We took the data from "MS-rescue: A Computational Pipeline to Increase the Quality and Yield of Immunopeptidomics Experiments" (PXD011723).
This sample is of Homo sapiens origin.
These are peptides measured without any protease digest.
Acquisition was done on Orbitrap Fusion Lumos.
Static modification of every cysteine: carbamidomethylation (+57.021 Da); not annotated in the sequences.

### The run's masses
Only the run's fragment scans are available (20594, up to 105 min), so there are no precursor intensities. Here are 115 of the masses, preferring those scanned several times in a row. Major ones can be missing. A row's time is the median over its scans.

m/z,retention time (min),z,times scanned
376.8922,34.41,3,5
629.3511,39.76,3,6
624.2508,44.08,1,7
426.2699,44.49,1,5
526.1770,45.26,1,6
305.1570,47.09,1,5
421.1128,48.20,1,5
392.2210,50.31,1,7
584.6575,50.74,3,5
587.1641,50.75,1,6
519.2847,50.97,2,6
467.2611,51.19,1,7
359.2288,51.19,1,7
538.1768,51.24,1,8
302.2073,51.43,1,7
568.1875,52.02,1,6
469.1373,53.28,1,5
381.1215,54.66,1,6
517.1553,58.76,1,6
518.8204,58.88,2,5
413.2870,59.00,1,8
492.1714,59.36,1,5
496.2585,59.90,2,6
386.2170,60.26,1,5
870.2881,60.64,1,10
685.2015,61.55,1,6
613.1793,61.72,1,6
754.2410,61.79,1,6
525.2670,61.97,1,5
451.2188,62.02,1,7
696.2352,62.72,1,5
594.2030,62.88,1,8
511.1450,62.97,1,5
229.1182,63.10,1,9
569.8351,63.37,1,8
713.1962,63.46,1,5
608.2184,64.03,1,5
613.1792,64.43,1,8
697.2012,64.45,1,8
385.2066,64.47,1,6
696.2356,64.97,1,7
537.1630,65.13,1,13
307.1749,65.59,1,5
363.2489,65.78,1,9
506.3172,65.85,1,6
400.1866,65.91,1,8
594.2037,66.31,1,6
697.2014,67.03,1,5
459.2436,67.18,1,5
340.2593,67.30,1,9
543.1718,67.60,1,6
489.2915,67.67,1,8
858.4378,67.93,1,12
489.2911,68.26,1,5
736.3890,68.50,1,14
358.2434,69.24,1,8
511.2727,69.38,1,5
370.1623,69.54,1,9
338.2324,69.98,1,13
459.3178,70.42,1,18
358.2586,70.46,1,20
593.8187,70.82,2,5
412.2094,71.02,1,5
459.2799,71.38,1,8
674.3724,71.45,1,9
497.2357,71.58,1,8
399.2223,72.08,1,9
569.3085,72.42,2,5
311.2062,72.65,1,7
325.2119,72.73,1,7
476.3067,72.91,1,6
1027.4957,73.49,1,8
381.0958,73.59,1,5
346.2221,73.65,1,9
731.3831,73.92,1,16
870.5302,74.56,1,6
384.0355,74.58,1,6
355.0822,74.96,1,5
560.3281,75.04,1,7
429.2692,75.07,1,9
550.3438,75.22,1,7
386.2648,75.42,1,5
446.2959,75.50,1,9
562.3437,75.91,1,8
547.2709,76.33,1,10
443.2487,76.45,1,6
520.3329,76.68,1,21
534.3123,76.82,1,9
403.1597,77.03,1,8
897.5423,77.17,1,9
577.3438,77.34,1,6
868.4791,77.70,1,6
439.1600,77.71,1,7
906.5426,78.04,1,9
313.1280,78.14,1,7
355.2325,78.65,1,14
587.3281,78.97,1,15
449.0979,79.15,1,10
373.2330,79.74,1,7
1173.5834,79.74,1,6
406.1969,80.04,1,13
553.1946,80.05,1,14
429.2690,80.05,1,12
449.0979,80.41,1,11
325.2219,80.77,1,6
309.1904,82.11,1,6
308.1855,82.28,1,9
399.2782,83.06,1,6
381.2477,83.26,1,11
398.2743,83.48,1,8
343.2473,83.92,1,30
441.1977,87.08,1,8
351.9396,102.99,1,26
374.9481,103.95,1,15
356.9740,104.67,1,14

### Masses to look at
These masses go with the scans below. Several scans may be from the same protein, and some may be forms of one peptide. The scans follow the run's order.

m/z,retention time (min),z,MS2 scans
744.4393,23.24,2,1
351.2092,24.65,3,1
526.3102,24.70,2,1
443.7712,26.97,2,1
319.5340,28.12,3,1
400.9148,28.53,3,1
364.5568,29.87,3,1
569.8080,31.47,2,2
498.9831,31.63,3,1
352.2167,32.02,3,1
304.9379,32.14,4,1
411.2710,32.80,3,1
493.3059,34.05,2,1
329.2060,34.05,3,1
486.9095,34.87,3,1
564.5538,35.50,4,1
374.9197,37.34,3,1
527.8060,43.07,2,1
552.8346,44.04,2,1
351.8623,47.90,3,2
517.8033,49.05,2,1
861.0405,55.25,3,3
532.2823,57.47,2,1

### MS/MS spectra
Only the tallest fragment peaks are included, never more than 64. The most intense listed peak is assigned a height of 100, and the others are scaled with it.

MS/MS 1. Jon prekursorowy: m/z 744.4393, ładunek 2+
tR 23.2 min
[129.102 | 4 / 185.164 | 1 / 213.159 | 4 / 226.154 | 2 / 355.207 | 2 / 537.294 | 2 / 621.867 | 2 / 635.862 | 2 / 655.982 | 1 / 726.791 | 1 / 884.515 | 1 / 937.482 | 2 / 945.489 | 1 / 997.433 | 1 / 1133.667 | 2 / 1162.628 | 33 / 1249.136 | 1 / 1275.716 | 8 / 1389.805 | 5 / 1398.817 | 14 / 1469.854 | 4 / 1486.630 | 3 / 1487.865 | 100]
Plausible peptides:
#1 VLLPKKTESHHKA | 99%
Assigned peaks:
- a2+, 185.16
- b2+, 213.16
- y3+, 355.21
- b11++, 635.86
- y8+, 937.48
- b10+, 1133.67
- y10+, 1162.63
- y11+, 1275.72
- b12+, 1398.82
- p+, 1487.87

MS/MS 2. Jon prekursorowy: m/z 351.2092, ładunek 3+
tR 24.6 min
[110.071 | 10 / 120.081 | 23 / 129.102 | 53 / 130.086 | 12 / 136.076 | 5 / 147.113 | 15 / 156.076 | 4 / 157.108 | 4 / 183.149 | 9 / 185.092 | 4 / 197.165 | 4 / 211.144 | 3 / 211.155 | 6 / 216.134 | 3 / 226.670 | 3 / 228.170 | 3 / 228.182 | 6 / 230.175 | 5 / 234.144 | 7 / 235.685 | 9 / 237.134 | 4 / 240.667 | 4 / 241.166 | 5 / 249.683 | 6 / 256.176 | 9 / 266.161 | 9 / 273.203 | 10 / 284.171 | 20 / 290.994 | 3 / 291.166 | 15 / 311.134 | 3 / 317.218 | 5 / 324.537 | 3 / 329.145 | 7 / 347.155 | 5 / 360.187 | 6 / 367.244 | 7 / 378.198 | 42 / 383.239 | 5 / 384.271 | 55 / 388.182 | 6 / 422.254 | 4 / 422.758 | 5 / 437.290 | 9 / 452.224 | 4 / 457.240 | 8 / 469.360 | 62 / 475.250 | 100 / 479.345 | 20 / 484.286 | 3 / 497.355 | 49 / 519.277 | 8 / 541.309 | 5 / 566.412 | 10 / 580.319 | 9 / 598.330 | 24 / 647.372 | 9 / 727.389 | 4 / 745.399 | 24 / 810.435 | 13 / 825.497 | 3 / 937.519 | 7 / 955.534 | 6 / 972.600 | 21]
Plausible peptides:
#1 KIYKSDGIK | 90%
Assigned peaks:
- y1-H2O+, 129.10
- y1-NH3+, 130.09
- imm(Y), 136.08
- y1+, 147.11
- y3+, 317.22
- y5+, 519.28
- y6+, 647.37
- y7+, 810.44

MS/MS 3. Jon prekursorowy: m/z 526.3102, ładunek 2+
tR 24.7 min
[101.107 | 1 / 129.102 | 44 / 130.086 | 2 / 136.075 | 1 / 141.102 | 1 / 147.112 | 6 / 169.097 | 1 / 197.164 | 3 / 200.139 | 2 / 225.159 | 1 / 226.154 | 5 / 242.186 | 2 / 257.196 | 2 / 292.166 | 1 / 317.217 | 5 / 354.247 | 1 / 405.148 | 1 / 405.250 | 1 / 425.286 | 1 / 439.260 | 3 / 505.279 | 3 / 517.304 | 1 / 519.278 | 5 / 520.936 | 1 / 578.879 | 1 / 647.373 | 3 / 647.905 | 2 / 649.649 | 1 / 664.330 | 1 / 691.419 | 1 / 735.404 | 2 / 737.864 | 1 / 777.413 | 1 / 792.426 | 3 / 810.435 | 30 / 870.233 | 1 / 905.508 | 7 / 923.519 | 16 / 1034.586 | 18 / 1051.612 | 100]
The same neutral mass as scan 2, at another charge and at about the same time. Shared peaks include scan 2's y1+, y3+, y5+, y6+ and y7+.
Plausible peptides:
#1 KIYKSDGIK | 99%
Assigned peaks:
- a1+, 101.11
- y1-H2O+, 129.10
- y1-NH3+, 130.09
- imm(Y), 136.08
- y1+, 147.11
- b2-NH3+, 225.16
- b2+, 242.19
- y3+, 317.22
- b3+, 405.25
- p-H2O++, 517.30
- y5+, 519.28
- y6+, 647.37
- b6+, 735.40
- b7+, 792.43
- y7+, 810.44
- b8+, 905.51
- y8+, 923.52
- p+, 1051.61

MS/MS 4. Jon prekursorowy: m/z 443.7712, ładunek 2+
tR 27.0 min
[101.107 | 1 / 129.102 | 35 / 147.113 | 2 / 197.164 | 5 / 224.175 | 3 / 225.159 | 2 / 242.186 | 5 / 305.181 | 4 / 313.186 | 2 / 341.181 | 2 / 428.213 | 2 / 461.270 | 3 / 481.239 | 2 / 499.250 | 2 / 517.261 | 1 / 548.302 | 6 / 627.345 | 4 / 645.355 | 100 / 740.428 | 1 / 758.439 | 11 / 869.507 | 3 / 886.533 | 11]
Plausible peptides:
#1 KLPSGVSAK | 99%
Assigned peaks:
- a1+, 101.11
- y1-H2O+, 129.10
- y1+, 147.11
- b2-H2O+, 224.18
- b2-NH3+, 225.16
- b2+, 242.19
- y3+, 305.18
- internal PSGV, 341.18
- internal PSGVS, 428.21
- y5+, 461.27
- internal PSGVSA, 499.25
- y6+, 548.30
- y7-H2O+, 627.35
- y7+, 645.36
- b8+, 740.43
- y8+, 758.44
- p+, 886.53

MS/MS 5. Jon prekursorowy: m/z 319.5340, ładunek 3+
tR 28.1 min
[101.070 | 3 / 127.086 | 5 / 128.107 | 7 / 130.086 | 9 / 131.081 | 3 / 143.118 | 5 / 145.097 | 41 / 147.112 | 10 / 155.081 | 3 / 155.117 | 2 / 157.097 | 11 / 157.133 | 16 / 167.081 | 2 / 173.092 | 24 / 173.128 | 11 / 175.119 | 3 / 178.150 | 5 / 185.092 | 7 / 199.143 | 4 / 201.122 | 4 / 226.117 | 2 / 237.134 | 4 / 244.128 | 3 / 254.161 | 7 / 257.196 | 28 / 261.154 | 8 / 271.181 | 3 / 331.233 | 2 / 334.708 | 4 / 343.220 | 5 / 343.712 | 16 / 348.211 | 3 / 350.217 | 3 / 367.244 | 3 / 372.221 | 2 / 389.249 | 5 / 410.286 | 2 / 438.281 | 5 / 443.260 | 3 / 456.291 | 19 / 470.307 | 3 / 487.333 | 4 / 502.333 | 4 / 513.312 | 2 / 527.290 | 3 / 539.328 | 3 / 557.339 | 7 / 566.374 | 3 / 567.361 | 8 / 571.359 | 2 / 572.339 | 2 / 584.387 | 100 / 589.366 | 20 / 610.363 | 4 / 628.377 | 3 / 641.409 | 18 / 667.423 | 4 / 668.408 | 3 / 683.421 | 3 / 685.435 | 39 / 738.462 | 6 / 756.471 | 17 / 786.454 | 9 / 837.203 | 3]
Plausible peptides:
#1 VTATPRIAK | 99%
Assigned peaks:
- y1-NH3+, 130.09
- internal TA-CO, 145.10
- y1+, 147.11
- internal TA-H2O, 155.08
- internal TA, 173.09
- a2+, 173.13
- b2+, 201.12
- internal PR, 254.16
- y3+, 331.23
- y6-NH3++, 334.71
- y6++, 343.22
- internal PRI, 367.24
- internal PRIA, 438.28
- y4-NH3+, 470.31
- y4+, 487.33
- y5-NH3+, 567.36
- y5+, 584.39
- y6-H2O+, 667.42
- y6-NH3+, 668.41
- y6+, 685.44
- y7-H2O+, 738.46
- y7+, 756.47

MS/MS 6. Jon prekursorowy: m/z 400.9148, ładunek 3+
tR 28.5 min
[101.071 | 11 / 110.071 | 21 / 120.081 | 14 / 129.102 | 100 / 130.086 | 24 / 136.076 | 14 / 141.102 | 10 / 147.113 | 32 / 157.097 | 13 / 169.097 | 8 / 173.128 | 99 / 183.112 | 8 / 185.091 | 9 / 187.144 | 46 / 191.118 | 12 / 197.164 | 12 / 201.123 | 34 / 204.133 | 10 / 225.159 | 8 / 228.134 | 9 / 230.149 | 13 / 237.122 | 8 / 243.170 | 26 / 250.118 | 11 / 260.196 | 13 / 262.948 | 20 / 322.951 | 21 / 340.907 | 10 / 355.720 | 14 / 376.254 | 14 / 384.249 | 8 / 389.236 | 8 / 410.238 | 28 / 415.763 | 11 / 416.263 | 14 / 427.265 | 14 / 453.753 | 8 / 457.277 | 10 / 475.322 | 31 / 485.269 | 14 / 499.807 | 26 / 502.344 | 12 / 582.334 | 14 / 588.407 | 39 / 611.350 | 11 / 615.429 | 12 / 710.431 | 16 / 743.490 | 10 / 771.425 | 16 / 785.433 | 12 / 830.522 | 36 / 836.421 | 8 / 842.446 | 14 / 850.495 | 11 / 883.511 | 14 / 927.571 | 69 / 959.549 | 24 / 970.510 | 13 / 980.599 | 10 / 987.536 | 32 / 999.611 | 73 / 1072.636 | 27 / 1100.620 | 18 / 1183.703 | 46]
Plausible peptides:
#1 KLNEQSKLLK | 99%
Assigned peaks:
- imm(Q), 101.07
- y1-H2O+, 129.10
- y1-NH3+, 130.09
- y1+, 147.11
- y3++, 187.14
- b2-NH3+, 225.16
- y2-NH3+, 243.17
- y2+, 260.20
- a4+, 457.28
- b4+, 485.27
- y5+, 588.41
- y8+, 959.55
- y9+, 1072.64
Apparently also in the isolation window: KLANPSIVTKK (3+, m/z 400.25): y3+ 376.25, b4+ 427.27, y4+ 475.32, b6+ 611.35

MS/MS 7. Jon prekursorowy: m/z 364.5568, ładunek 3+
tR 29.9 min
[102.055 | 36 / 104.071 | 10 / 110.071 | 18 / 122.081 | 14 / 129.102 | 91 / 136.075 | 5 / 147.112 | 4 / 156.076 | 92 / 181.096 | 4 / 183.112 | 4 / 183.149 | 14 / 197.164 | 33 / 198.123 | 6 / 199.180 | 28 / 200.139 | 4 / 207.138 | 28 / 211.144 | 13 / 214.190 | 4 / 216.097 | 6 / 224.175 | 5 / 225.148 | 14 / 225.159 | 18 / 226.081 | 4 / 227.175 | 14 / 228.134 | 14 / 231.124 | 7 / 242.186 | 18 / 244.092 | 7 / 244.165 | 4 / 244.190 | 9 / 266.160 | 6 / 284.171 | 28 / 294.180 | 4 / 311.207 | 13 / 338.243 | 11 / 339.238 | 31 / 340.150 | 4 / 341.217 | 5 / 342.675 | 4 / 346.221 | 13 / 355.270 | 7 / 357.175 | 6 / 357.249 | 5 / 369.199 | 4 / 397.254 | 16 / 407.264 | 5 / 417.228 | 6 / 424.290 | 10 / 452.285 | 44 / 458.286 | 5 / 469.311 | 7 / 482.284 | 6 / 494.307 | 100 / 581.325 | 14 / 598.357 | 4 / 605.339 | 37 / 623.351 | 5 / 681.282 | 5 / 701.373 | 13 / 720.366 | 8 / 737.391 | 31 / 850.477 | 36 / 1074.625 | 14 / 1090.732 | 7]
Plausible peptides:
#1 KILNEPLKH | 99%
Assigned peaks:
- imm(E), 102.06
- imm(H), 110.07
- y1+, 156.08
- internal PL-CO, 183.15
- internal IL-CO, 199.18
- internal LN-CO, 200.14
- internal PL, 211.14
- a2+, 214.19
- internal NE-CO, 216.10
- b2-H2O+, 224.18
- b2-NH3+, 225.16
- internal NE-H2O, 226.08
- internal IL, 227.18
- internal LN, 228.13
- b2+, 242.19
- internal NE, 244.09
- y2-H2O+, 266.16
- y2+, 284.17
- b3-NH3+, 338.24
- internal PLK, 339.24
- internal ILN, 341.22
- b3+, 355.27
- internal LNE, 357.18
- y6++, 369.20
- y3+, 397.25
- y7-NH3++, 417.23
- b4-NH3+, 452.29
- b4+, 469.31
- y8++, 482.28
- y4+, 494.31
- b5-NH3+, 581.33
- b5+, 598.36
- y5-H2O+, 605.34
- y5+, 623.35
- y6-NH3+, 720.37
- y6+, 737.39
- y7+, 850.48

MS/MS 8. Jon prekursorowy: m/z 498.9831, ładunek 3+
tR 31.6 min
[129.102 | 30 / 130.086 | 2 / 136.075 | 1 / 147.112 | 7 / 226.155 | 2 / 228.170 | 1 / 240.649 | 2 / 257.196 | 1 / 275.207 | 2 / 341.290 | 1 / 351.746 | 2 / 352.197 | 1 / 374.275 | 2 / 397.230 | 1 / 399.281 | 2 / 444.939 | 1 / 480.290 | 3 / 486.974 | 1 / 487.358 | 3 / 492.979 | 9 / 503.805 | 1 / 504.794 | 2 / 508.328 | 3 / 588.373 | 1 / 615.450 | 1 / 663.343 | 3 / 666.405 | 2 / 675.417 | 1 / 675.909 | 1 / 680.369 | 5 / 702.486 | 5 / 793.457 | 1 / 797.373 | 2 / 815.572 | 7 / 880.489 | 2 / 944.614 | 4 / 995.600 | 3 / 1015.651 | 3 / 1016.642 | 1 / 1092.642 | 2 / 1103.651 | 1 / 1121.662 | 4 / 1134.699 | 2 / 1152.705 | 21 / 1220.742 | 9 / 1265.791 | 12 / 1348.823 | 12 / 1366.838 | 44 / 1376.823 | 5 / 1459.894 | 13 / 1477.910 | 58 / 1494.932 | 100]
Plausible peptides:
#1 KTIHAELSKLVKK | 99%
Assigned peaks:
- y1-H2O+, 129.10
- y1-NH3+, 130.09
- y1+, 147.11
- internal VK, 228.17
- b4++, 240.65
- y2-H2O+, 257.20
- y2+, 275.21
- y6++, 351.75
- internal TIH, 352.20
- y3+, 374.28
- b7++, 397.23
- y7-H2O++, 399.28
- b4+, 480.29
- y4+, 487.36
- p-H2O+++, 492.98
- b9++, 504.79
- y9++, 508.33
- y5+, 615.45
- b6-NH3+, 663.34
- b12-NH3++, 666.41
- y12-NH3++, 675.42
- b6+, 680.37
- y6+, 702.49
- b7+, 793.46
- y7+, 815.57
- b8+, 880.49
- y8+, 944.61
- y9+, 1015.65
- b10-H2O+, 1103.65
- b10+, 1121.66
- y10-H2O+, 1134.70
- y10+, 1152.71
- b11+, 1220.74
- y11+, 1265.79
- b12+, 1348.82
- y12+, 1366.84
- p+, 1494.93

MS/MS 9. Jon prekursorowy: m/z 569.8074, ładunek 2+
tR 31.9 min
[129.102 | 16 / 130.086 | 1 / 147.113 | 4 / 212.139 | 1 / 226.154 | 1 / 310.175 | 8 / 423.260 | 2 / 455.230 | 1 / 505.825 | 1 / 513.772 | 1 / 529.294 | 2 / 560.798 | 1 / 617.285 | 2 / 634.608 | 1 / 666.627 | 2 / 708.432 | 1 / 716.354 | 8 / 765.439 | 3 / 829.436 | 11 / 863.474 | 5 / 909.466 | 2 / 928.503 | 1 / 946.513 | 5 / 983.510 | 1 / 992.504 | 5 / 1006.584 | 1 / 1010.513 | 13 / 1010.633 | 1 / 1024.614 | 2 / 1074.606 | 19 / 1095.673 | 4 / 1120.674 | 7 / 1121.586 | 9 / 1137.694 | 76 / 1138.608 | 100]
Plausible peptides:
#1 KM[Oxidation]GFHVIYK | 99%
Assigned peaks:
- y1-H2O+, 129.10
- y1-NH3+, 130.09
- y1+, 147.11
- b2-CH4SO+, 212.14
- y2+, 310.18
- y3+, 423.26
- p-H2O++, 560.80
- b5+, 617.29
- b6+, 716.35
- b7-CH4SO+, 765.44
- b7+, 829.44
- y7+, 863.47
- b8-CH4SO+, 928.50
- y8-CH4SO+, 946.51
- b8+, 992.50
- y8+, 1010.51
- p+, 1138.61

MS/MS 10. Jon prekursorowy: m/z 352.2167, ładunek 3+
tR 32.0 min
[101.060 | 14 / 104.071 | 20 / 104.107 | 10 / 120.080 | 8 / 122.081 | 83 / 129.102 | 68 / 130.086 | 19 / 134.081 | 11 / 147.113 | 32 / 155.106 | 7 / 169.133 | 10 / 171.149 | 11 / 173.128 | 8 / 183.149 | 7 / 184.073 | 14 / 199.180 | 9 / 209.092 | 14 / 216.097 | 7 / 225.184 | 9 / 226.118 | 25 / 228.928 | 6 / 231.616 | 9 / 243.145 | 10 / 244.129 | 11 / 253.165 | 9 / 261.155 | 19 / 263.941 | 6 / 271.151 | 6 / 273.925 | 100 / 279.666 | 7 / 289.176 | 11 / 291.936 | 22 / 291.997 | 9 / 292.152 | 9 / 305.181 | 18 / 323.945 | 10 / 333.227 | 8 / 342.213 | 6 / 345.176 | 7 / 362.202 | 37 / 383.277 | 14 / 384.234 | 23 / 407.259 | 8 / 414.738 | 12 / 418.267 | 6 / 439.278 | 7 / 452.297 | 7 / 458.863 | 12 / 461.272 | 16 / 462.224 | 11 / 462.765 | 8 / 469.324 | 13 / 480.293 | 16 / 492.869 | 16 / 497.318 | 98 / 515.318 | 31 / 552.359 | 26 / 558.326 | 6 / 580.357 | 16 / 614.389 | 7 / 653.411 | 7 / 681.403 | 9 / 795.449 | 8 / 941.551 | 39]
Plausible peptides:
#1 ILRNPVTNK | 99%
Assigned peaks:
- y1-H2O+, 129.10
- y1-NH3+, 130.09
- y1+, 147.11
- a2+, 199.18
- y2-H2O+, 243.15
- y2-NH3+, 244.13
- y2+, 261.16
- y5-NH3++, 271.15
- y5++, 279.67
- b5-NH3++, 289.18
- y3-NH3+, 345.18
- y3+, 362.20
- b3+, 383.28
- internal LRN, 384.23
- y7++, 414.74
- y4+, 461.27
- y8-NH3++, 462.77
- a4+, 469.32
- b4-NH3+, 480.29
- b4+, 497.32
- y5+, 558.33
- y8+, 941.55
Apparently also in the isolation window: VVNKVPLTGK (3+, m/z 352.23): y3+ 305.18, y4+ 418.27, y5+ 515.32, y6+ 614.39

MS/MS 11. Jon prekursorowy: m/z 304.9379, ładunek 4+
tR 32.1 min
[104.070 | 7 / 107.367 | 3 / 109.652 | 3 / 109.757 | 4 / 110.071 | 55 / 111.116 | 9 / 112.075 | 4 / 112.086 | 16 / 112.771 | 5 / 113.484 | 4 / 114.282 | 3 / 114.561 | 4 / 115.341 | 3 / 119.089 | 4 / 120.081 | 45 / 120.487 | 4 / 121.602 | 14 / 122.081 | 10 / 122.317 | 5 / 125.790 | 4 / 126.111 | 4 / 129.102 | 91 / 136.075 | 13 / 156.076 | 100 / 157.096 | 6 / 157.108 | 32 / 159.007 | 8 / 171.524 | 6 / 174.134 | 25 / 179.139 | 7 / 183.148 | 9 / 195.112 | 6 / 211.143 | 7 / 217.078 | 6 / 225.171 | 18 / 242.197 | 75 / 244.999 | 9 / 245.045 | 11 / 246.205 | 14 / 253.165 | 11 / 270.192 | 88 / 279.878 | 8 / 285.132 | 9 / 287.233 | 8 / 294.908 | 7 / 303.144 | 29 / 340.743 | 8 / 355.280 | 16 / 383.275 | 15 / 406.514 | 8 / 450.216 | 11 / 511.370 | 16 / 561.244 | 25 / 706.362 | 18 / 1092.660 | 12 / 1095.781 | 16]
Plausible peptides:
#1 RLLKKQFFH | 99%
Assigned peaks:
- imm(H), 110.07
- imm(R-NH3), 112.09
- imm(F), 120.08
- y1+, 156.08
- a2+, 242.20
- b2-NH3+, 253.17
- b2+, 270.19
- y2-H2O+, 285.13
- y2+, 303.14
- a3+, 355.28
- b3+, 383.28
- y3+, 450.22
- b4+, 511.37
- y4-NH3+, 561.24
- y5+, 706.36

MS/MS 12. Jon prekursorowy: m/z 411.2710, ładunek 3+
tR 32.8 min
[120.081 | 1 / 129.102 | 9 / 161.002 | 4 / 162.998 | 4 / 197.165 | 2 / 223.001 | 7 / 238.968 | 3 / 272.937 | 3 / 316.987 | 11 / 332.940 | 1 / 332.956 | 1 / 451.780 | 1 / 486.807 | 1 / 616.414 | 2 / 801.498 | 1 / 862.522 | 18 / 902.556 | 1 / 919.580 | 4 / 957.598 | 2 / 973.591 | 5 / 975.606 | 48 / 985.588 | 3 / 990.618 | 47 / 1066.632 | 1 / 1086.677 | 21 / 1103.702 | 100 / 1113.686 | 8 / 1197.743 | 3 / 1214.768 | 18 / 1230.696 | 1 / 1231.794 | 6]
Plausible peptides:
#1 KLAFRTLVRK | 90%
Assigned peaks:
- imm(F), 120.08
- y1-H2O+, 129.10
- y7-NH3++, 451.78
- y8-H2O++, 486.81
- y5+, 616.41
- y7-NH3+, 902.56
- y7+, 919.58
- y8-NH3+, 973.59
- y8+, 990.62
- y9-NH3+, 1086.68
- y9+, 1103.70
- p+, 1231.79

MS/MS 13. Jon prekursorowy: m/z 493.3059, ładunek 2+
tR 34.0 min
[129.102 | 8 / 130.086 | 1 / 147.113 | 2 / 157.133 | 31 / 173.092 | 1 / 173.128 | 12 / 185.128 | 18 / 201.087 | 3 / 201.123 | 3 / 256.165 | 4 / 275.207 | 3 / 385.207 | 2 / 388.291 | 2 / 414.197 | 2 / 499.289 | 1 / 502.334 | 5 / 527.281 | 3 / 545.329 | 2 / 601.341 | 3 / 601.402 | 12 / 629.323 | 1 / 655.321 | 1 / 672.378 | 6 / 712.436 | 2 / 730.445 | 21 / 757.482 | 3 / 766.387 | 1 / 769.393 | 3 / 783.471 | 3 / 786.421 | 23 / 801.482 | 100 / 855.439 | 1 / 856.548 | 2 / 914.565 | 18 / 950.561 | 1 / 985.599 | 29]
Plausible peptides:
#1 ALAEVNLKK | 99%
Assigned peaks:
- y1-H2O+, 129.10
- y1-NH3+, 130.09
- y1+, 147.11
- a2+, 157.13
- internal AE-CO, 173.09
- b2+, 185.13
- internal AE, 201.09
- b3+, 256.17
- y2+, 275.21
- b4+, 385.21
- y3+, 388.29
- internal AEVN, 414.20
- y4+, 502.33
- y5+, 601.40
- y6-H2O+, 712.44
- y6+, 730.45
- y7-H2O+, 783.47
- y7+, 801.48
- y8+, 914.57
- p+, 985.60
Apparently also in the isolation window: SINAQRNAL (2+, m/z 493.77): b2+ 201.12, y5+ 601.34, y6+ 672.38, y7+ 786.42, b8+ 855.44

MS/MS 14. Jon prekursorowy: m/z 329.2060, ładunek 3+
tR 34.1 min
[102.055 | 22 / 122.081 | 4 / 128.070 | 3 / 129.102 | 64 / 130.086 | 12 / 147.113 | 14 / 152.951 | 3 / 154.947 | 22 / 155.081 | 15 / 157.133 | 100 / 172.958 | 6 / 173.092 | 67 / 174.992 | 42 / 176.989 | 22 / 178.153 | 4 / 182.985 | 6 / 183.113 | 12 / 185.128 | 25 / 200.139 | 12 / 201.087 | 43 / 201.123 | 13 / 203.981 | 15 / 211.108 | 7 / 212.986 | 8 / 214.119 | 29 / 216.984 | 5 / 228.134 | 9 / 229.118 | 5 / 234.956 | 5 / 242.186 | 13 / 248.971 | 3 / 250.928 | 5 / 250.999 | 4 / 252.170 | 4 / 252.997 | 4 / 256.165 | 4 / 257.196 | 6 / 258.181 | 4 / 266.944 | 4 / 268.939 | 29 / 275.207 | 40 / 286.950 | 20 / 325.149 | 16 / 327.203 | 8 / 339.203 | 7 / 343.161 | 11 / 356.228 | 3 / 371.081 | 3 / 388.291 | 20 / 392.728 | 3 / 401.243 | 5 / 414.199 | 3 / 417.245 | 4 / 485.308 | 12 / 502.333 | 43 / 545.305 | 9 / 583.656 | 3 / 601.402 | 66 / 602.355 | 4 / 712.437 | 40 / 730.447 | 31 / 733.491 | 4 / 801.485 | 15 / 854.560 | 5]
Same neutral mass as scan 13, at another charge and at about the same time. Recurring here: scan 13's b3+, y1+, y2+, y3+, y4+, y5+, y6+ and y7+.
Plausible peptides:
#1 ALAEVNLKK | 99%
Assigned peaks:
- imm(E), 102.06
- y1-H2O+, 129.10
- y1-NH3+, 130.09
- y1+, 147.11
- a2+, 157.13
- internal AE-CO, 173.09
- b2+, 185.13
- internal NL-CO, 200.14
- internal AE, 201.09
- internal EV-CO, 201.12
- internal EV-H2O, 211.11
- internal VN, 214.12
- internal NL, 228.13
- internal EV, 229.12
- internal LK, 242.19
- b3+, 256.17
- y2-H2O+, 257.20
- y2-NH3+, 258.18
- y2+, 275.21
- internal EVN-H2O, 325.15
- internal VNL, 327.20
- internal EVN, 343.16
- internal NLK, 356.23
- y3+, 388.29
- y7-NH3++, 392.73
- y7++, 401.24
- internal AEVN, 414.20
- y4-NH3+, 485.31
- y4+, 502.33
- y5+, 601.40
- y6-H2O+, 712.44
- y6+, 730.45
- y7+, 801.49

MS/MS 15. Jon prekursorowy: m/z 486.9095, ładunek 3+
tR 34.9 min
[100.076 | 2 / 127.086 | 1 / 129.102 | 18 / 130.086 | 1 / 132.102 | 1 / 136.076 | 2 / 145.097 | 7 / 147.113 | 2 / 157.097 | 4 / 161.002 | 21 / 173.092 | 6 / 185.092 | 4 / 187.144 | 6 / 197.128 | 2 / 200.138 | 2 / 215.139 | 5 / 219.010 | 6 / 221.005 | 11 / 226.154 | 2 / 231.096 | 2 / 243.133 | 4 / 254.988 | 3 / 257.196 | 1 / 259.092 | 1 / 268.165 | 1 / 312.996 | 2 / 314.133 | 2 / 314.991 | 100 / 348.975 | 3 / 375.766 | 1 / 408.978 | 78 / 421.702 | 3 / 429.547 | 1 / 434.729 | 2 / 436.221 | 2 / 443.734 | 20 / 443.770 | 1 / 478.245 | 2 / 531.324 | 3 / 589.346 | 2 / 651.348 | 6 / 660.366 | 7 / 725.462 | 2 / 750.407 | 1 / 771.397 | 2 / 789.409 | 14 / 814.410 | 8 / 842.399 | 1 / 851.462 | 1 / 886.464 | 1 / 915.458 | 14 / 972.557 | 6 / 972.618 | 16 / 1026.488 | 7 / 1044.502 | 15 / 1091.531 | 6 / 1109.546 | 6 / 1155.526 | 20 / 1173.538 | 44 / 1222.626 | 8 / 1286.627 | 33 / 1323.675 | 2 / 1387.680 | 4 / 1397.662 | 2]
Plausible peptides:
#1 ATIEETYSKAM[Oxidation]AK | 99%
Assigned peaks:
- y1-H2O+, 129.10
- y1-NH3+, 130.09
- imm(Y), 136.08
- a2+, 145.10
- y1+, 147.11
- b2+, 173.09
- y2-H2O+, 200.14
- b3-H2O+, 268.17
- y11+++, 429.55
- y4+, 436.22
- y6+, 651.35
- y7+, 814.41
- y8-CH4SO+, 851.46
- y8+, 915.46
- y9-H2O+, 1026.49
- y9+, 1044.50
- y10-CH4SO+, 1109.55
- y10-H2O+, 1155.53
- y10+, 1173.54
- y11-CH4SO+, 1222.63
- y11+, 1286.63
- y12-CH4SO+, 1323.68
- y12+, 1387.68
Apparently also in the isolation window: SPEETRAAL (2+, m/z 487.25): y1+ 132.10, b2+ 185.09, b3+ 314.13, y5+ 531.32, y6+ 660.37, y7+ 789.41, b8+ 842.40, y8+ 886.46

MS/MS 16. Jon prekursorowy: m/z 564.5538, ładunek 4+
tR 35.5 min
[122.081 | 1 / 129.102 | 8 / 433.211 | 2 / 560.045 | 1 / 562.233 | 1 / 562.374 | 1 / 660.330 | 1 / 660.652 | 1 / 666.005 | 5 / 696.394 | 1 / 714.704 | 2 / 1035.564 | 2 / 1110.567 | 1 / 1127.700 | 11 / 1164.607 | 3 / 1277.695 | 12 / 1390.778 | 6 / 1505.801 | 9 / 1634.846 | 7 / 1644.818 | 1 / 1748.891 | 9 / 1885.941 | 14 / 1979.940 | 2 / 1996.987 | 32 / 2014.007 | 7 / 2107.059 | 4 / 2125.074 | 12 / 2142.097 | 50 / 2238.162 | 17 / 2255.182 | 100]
Plausible peptides:
#1 IKQHNEDILEYKRRNGLE | 99%
Assigned peaks:
- b7++, 433.21
- p-H2O++++, 560.05
- y17+++, 714.70
- y8+, 1035.56
- y9+, 1164.61
- y10+, 1277.70
- y11+, 1390.78
- y12+, 1505.80
- y13+, 1634.85
- y14+, 1748.89
- y15+, 1885.94
- y16-NH3+, 1996.99
- y16+, 2014.01
- y17-NH3+, 2125.07
- y17+, 2142.10
- p+, 2255.18

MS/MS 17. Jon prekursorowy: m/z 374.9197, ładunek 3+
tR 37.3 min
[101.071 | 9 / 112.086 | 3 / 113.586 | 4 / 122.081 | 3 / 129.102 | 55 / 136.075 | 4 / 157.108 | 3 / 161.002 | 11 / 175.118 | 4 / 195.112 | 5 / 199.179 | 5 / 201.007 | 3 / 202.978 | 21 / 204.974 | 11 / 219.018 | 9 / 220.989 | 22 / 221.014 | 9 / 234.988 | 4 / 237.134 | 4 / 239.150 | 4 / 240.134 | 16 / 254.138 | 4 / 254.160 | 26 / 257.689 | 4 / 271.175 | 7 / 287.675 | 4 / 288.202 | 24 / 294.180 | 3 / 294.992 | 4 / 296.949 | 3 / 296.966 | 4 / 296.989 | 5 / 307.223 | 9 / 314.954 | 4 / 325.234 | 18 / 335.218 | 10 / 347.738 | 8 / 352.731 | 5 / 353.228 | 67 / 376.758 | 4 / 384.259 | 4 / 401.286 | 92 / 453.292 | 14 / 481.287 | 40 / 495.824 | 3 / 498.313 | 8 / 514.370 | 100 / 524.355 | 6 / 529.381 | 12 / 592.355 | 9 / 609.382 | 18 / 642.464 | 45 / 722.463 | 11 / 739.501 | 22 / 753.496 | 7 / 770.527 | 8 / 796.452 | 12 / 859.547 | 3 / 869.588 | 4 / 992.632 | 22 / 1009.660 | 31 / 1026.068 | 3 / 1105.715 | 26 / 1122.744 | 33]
Plausible peptides:
#1 RPVQKLIRL | 75%
#2 RPVQKLLRL | 20%
Assigned peaks under the best match:
- imm(Q), 101.07
- imm(R-NH3), 112.09
- b2-NH3+, 237.13
- b2+, 254.16
- y4++, 257.69
- y2-NH3+, 271.18
- y2+, 288.20
- a3+, 325.23
- b3-H2O+, 335.22
- b6-H2O++, 352.73
- b3+, 353.23
- y3-NH3+, 384.26
- y3+, 401.29
- a4+, 453.29
- b4+, 481.29
- y4+, 514.37
- b5-NH3+, 592.36
- b5+, 609.38
- y5+, 642.46
- b6+, 722.46
- y6-NH3+, 753.50
- y6+, 770.53
- y7+, 869.59
- p+, 1122.74

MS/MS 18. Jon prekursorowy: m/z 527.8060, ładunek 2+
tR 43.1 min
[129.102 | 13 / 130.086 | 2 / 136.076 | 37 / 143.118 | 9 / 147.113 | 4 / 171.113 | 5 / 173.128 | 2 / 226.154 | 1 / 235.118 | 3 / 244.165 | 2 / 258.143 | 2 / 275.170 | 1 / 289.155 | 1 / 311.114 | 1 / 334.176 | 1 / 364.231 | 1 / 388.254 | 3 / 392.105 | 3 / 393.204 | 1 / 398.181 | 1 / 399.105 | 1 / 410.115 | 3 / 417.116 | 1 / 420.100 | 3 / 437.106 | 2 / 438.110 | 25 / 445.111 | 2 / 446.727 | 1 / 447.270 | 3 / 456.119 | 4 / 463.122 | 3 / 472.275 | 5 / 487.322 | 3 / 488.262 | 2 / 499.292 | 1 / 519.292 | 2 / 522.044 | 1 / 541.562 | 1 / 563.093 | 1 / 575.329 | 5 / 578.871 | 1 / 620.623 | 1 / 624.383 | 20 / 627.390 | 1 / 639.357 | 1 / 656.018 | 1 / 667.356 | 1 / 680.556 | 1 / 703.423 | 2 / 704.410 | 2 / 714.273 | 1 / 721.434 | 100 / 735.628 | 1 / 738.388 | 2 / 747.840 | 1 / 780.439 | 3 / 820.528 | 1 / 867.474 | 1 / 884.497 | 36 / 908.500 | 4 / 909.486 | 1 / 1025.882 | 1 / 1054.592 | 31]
Plausible peptides:
#1 GLYPHVLQK | 99%
Assigned peaks:
- y1-H2O+, 129.10
- y1-NH3+, 130.09
- imm(Y), 136.08
- a2+, 143.12
- y1+, 147.11
- b2+, 171.11
- internal PH, 235.12
- y4++, 244.17
- y2-NH3+, 258.14
- y2+, 275.17
- b3+, 334.18
- y3+, 388.25
- internal YPH, 398.18
- internal PHVL, 447.27
- y4+, 487.32
- y8++, 499.29
- p-NH3++, 519.29
- internal PHVLQ, 575.33
- y5+, 624.38
- a6+, 639.36
- b6+, 667.36
- y6-NH3+, 704.41
- y6+, 721.43
- b7+, 780.44
- y7-NH3+, 867.47
- y7+, 884.50
- b8+, 908.50

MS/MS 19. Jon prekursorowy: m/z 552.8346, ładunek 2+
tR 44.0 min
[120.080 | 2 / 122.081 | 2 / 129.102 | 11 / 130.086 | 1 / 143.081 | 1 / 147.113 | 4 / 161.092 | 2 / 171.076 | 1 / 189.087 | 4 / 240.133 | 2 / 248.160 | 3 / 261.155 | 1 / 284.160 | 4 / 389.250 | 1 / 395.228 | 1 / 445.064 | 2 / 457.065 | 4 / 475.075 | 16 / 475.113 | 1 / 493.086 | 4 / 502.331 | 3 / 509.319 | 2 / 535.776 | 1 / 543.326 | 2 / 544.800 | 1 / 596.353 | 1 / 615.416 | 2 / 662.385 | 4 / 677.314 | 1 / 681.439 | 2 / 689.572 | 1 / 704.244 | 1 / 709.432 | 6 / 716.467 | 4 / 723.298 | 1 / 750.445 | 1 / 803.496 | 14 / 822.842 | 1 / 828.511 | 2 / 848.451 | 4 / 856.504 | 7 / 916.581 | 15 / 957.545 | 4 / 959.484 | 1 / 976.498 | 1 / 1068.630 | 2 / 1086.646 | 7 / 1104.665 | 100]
Plausible peptides:
#1 STLSTILKNK | 99%
Assigned peaks:
- y1-H2O+, 129.10
- y1-NH3+, 130.09
- y1+, 147.11
- a2+, 161.09
- b2-H2O+, 171.08
- b2+, 189.09
- y2+, 261.16
- b3-H2O+, 284.16
- y3+, 389.25
- y4+, 502.33
- y9++, 509.32
- y5+, 615.42
- y6+, 716.47
- y7+, 803.50
- y8+, 916.58
- p+, 1104.67

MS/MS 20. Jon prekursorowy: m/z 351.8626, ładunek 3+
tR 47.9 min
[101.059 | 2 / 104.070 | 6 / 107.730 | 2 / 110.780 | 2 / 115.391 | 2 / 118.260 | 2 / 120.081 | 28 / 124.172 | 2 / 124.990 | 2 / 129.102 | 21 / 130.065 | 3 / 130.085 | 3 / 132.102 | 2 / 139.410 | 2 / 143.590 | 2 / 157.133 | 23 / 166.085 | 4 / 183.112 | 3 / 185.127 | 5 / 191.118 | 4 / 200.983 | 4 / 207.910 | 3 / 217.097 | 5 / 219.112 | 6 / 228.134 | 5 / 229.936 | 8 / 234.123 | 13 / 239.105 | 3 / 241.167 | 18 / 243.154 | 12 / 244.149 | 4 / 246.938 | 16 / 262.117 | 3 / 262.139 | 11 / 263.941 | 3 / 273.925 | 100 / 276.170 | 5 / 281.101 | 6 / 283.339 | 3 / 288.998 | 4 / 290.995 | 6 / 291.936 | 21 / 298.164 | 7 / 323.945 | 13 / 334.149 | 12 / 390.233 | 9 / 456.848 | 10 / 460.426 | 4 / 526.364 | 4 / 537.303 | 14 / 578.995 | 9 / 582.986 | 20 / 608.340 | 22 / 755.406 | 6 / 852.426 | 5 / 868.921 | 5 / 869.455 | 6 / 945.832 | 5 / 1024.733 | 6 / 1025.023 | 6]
Plausible peptides:
#1 ALNFAFKDK | 99%
Assigned peaks:
- imm(F), 120.08
- y1-H2O+, 129.10
- y1-NH3+, 130.09
- a2+, 157.13
- b2+, 185.13
- y2+, 262.14
- y3+, 390.23
- y4+, 537.30
- y5+, 608.34
- y6+, 755.41
- y7-NH3+, 852.43
- y7+, 869.46

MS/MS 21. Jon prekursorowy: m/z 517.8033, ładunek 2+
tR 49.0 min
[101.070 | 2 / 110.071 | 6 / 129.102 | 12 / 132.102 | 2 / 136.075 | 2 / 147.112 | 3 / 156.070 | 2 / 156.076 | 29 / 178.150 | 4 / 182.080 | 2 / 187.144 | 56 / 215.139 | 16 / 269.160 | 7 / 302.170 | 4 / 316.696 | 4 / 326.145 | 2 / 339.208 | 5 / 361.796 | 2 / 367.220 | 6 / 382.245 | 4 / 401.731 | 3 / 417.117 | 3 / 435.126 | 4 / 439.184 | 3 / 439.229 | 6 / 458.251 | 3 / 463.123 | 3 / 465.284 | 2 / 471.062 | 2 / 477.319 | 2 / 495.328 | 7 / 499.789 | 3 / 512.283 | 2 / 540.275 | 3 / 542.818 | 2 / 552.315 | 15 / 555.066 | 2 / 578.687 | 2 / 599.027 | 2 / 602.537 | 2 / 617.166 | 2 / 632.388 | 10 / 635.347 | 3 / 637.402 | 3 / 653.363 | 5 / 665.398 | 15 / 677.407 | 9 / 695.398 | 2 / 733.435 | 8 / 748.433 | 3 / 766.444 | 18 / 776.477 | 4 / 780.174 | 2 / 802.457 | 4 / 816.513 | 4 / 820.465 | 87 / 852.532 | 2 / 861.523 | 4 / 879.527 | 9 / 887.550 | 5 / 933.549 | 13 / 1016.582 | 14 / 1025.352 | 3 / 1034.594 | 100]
Plausible peptides:
#1 TLSTHLLIH | 99%
Assigned peaks:
- imm(H), 110.07
- y1+, 156.08
- a2+, 187.14
- b2+, 215.14
- y2+, 269.16
- b3+, 302.17
- y5++, 316.70
- internal STH, 326.15
- y6++, 367.22
- y3+, 382.25
- y7-H2O++, 401.73
- internal LSTH, 439.23
- internal THLL, 465.28
- y4-H2O+, 477.32
- y4+, 495.33
- a5+, 512.28
- b5+, 540.28
- y5+, 632.39
- b6-H2O+, 635.35
- b6+, 653.36
- y6+, 733.44
- b7-H2O+, 748.43
- b7+, 766.44
- y7-H2O+, 802.46
- y7+, 820.47
- b8-H2O+, 861.52
- b8+, 879.53
- y8+, 933.55
- p+, 1034.59

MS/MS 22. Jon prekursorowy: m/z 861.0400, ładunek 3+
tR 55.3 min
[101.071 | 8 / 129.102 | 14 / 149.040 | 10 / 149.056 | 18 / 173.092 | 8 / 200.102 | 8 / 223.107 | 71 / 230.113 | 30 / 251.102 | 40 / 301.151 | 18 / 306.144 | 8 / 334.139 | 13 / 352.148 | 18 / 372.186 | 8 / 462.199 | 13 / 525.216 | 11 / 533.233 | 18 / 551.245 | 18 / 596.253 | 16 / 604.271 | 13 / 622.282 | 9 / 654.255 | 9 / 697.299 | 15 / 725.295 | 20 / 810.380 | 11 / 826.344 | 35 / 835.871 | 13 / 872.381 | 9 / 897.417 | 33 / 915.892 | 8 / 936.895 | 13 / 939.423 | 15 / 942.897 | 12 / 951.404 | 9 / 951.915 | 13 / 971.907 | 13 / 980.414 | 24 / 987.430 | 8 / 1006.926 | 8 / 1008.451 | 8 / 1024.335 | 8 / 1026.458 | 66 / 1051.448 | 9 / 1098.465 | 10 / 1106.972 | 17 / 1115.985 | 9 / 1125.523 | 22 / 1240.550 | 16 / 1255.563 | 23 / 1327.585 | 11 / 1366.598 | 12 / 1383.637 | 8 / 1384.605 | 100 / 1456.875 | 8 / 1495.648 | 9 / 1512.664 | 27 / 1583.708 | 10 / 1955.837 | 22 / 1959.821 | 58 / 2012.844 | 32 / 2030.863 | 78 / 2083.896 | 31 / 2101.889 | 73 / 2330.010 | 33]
Plausible peptides: no peptide assigned

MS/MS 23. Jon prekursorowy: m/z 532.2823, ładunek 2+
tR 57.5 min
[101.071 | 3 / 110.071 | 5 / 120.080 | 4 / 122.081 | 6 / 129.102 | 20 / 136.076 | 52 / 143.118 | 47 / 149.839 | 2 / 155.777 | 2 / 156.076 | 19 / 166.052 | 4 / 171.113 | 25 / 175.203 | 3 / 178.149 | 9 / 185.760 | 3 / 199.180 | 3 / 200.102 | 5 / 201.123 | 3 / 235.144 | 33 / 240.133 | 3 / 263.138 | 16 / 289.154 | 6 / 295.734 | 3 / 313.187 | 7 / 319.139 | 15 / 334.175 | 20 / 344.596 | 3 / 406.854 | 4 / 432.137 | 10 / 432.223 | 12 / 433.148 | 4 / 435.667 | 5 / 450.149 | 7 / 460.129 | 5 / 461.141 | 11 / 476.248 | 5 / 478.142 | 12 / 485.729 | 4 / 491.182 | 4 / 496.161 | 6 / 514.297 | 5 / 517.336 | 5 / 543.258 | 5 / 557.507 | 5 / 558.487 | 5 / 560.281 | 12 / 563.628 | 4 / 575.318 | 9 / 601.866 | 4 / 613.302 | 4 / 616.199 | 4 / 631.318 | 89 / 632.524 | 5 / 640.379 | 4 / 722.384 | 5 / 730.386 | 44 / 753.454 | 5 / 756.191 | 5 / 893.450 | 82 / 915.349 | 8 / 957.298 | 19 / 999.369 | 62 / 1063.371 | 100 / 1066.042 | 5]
Plausible peptides:
#1 AVYVAQLYH | 99%
Assigned peaks:
- imm(Q), 101.07
- imm(H), 110.07
- imm(Y), 136.08
- a2+, 143.12
- y1+, 156.08
- b2+, 171.11
- internal AQ, 200.10
- internal VY-CO, 235.14
- internal VY, 263.14
- internal AQL, 313.19
- y2+, 319.14
- b3+, 334.18
- y3+, 432.22
- internal AQLY, 476.25
- y4-NH3+, 543.26
- y4+, 560.28
- y5+, 631.32
- y6+, 730.39
- y7+, 893.45

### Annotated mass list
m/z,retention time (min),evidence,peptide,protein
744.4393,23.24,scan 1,VLLPKKTESHHKA,H2AC4 (or a close relative)
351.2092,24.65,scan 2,KIYKSDGIK,SLC25A5
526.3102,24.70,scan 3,KIYKSDGIK,SLC25A5
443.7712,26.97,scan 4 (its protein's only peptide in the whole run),KLPSGVSAK,RRP12 (rests on one peptide)
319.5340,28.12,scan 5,VTATPRIAK,CKAP2L
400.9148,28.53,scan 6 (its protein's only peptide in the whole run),KLNEQSKLLK,KIF4A (or a close relative) (rests on one peptide)
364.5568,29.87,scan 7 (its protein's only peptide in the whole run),KILNEPLKH,MRPS2 (rests on one peptide)
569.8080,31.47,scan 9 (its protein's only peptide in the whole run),KM[Oxidation]GFHVIYK,SETDB1 (rests on one peptide)
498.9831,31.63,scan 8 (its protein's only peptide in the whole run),KTIHAELSKLVKK,FKBP8 (rests on one peptide)
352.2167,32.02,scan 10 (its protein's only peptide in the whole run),ILRNPVTNK,SNRPA1 (rests on one peptide)
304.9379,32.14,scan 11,RLLKKQFFH,SEC62
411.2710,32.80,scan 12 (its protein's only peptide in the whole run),KLAFRTLVRK,DUS4L (rests on one peptide)
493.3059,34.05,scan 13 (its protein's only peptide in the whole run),ALAEVNLKK,EXOSC8 (rests on one peptide)
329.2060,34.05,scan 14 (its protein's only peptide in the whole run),ALAEVNLKK,EXOSC8 (rests on one peptide)
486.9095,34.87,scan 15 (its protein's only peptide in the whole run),ATIEETYSKAM[Oxidation]AK,FCHO1 (rests on one peptide)
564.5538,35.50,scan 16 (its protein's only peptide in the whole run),IKQHNEDILEYKRRNGLE,NDUFC1 (rests on one peptide)
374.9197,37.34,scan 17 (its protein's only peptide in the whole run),RPVQKLIRL (I or L uncertain),FHIP2A (or a close relative) (rests on one peptide)
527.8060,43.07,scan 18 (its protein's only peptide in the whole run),GLYPHVLQK,CYP26A1 (rests on one peptide)
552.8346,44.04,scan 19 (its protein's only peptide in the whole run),STLSTILKNK,CENPB (rests on one peptide)
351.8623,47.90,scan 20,ALNFAFKDK,SLC25A5 (or a close relative)
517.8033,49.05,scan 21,TLSTHLLIH,GFI1 (or a close relative)
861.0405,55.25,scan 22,unassigned,-
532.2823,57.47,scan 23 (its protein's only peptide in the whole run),AVYVAQLYH,SPC24 (rests on one peptide)

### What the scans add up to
- Scans 2, 3 and 20: 2 peptides of ADP/ATP translocase 2 (SLC25A5, P05141). These scans cover residues 86-94 and 163-171 of its 298 residues. 1 of the peptides could also come from a close relative.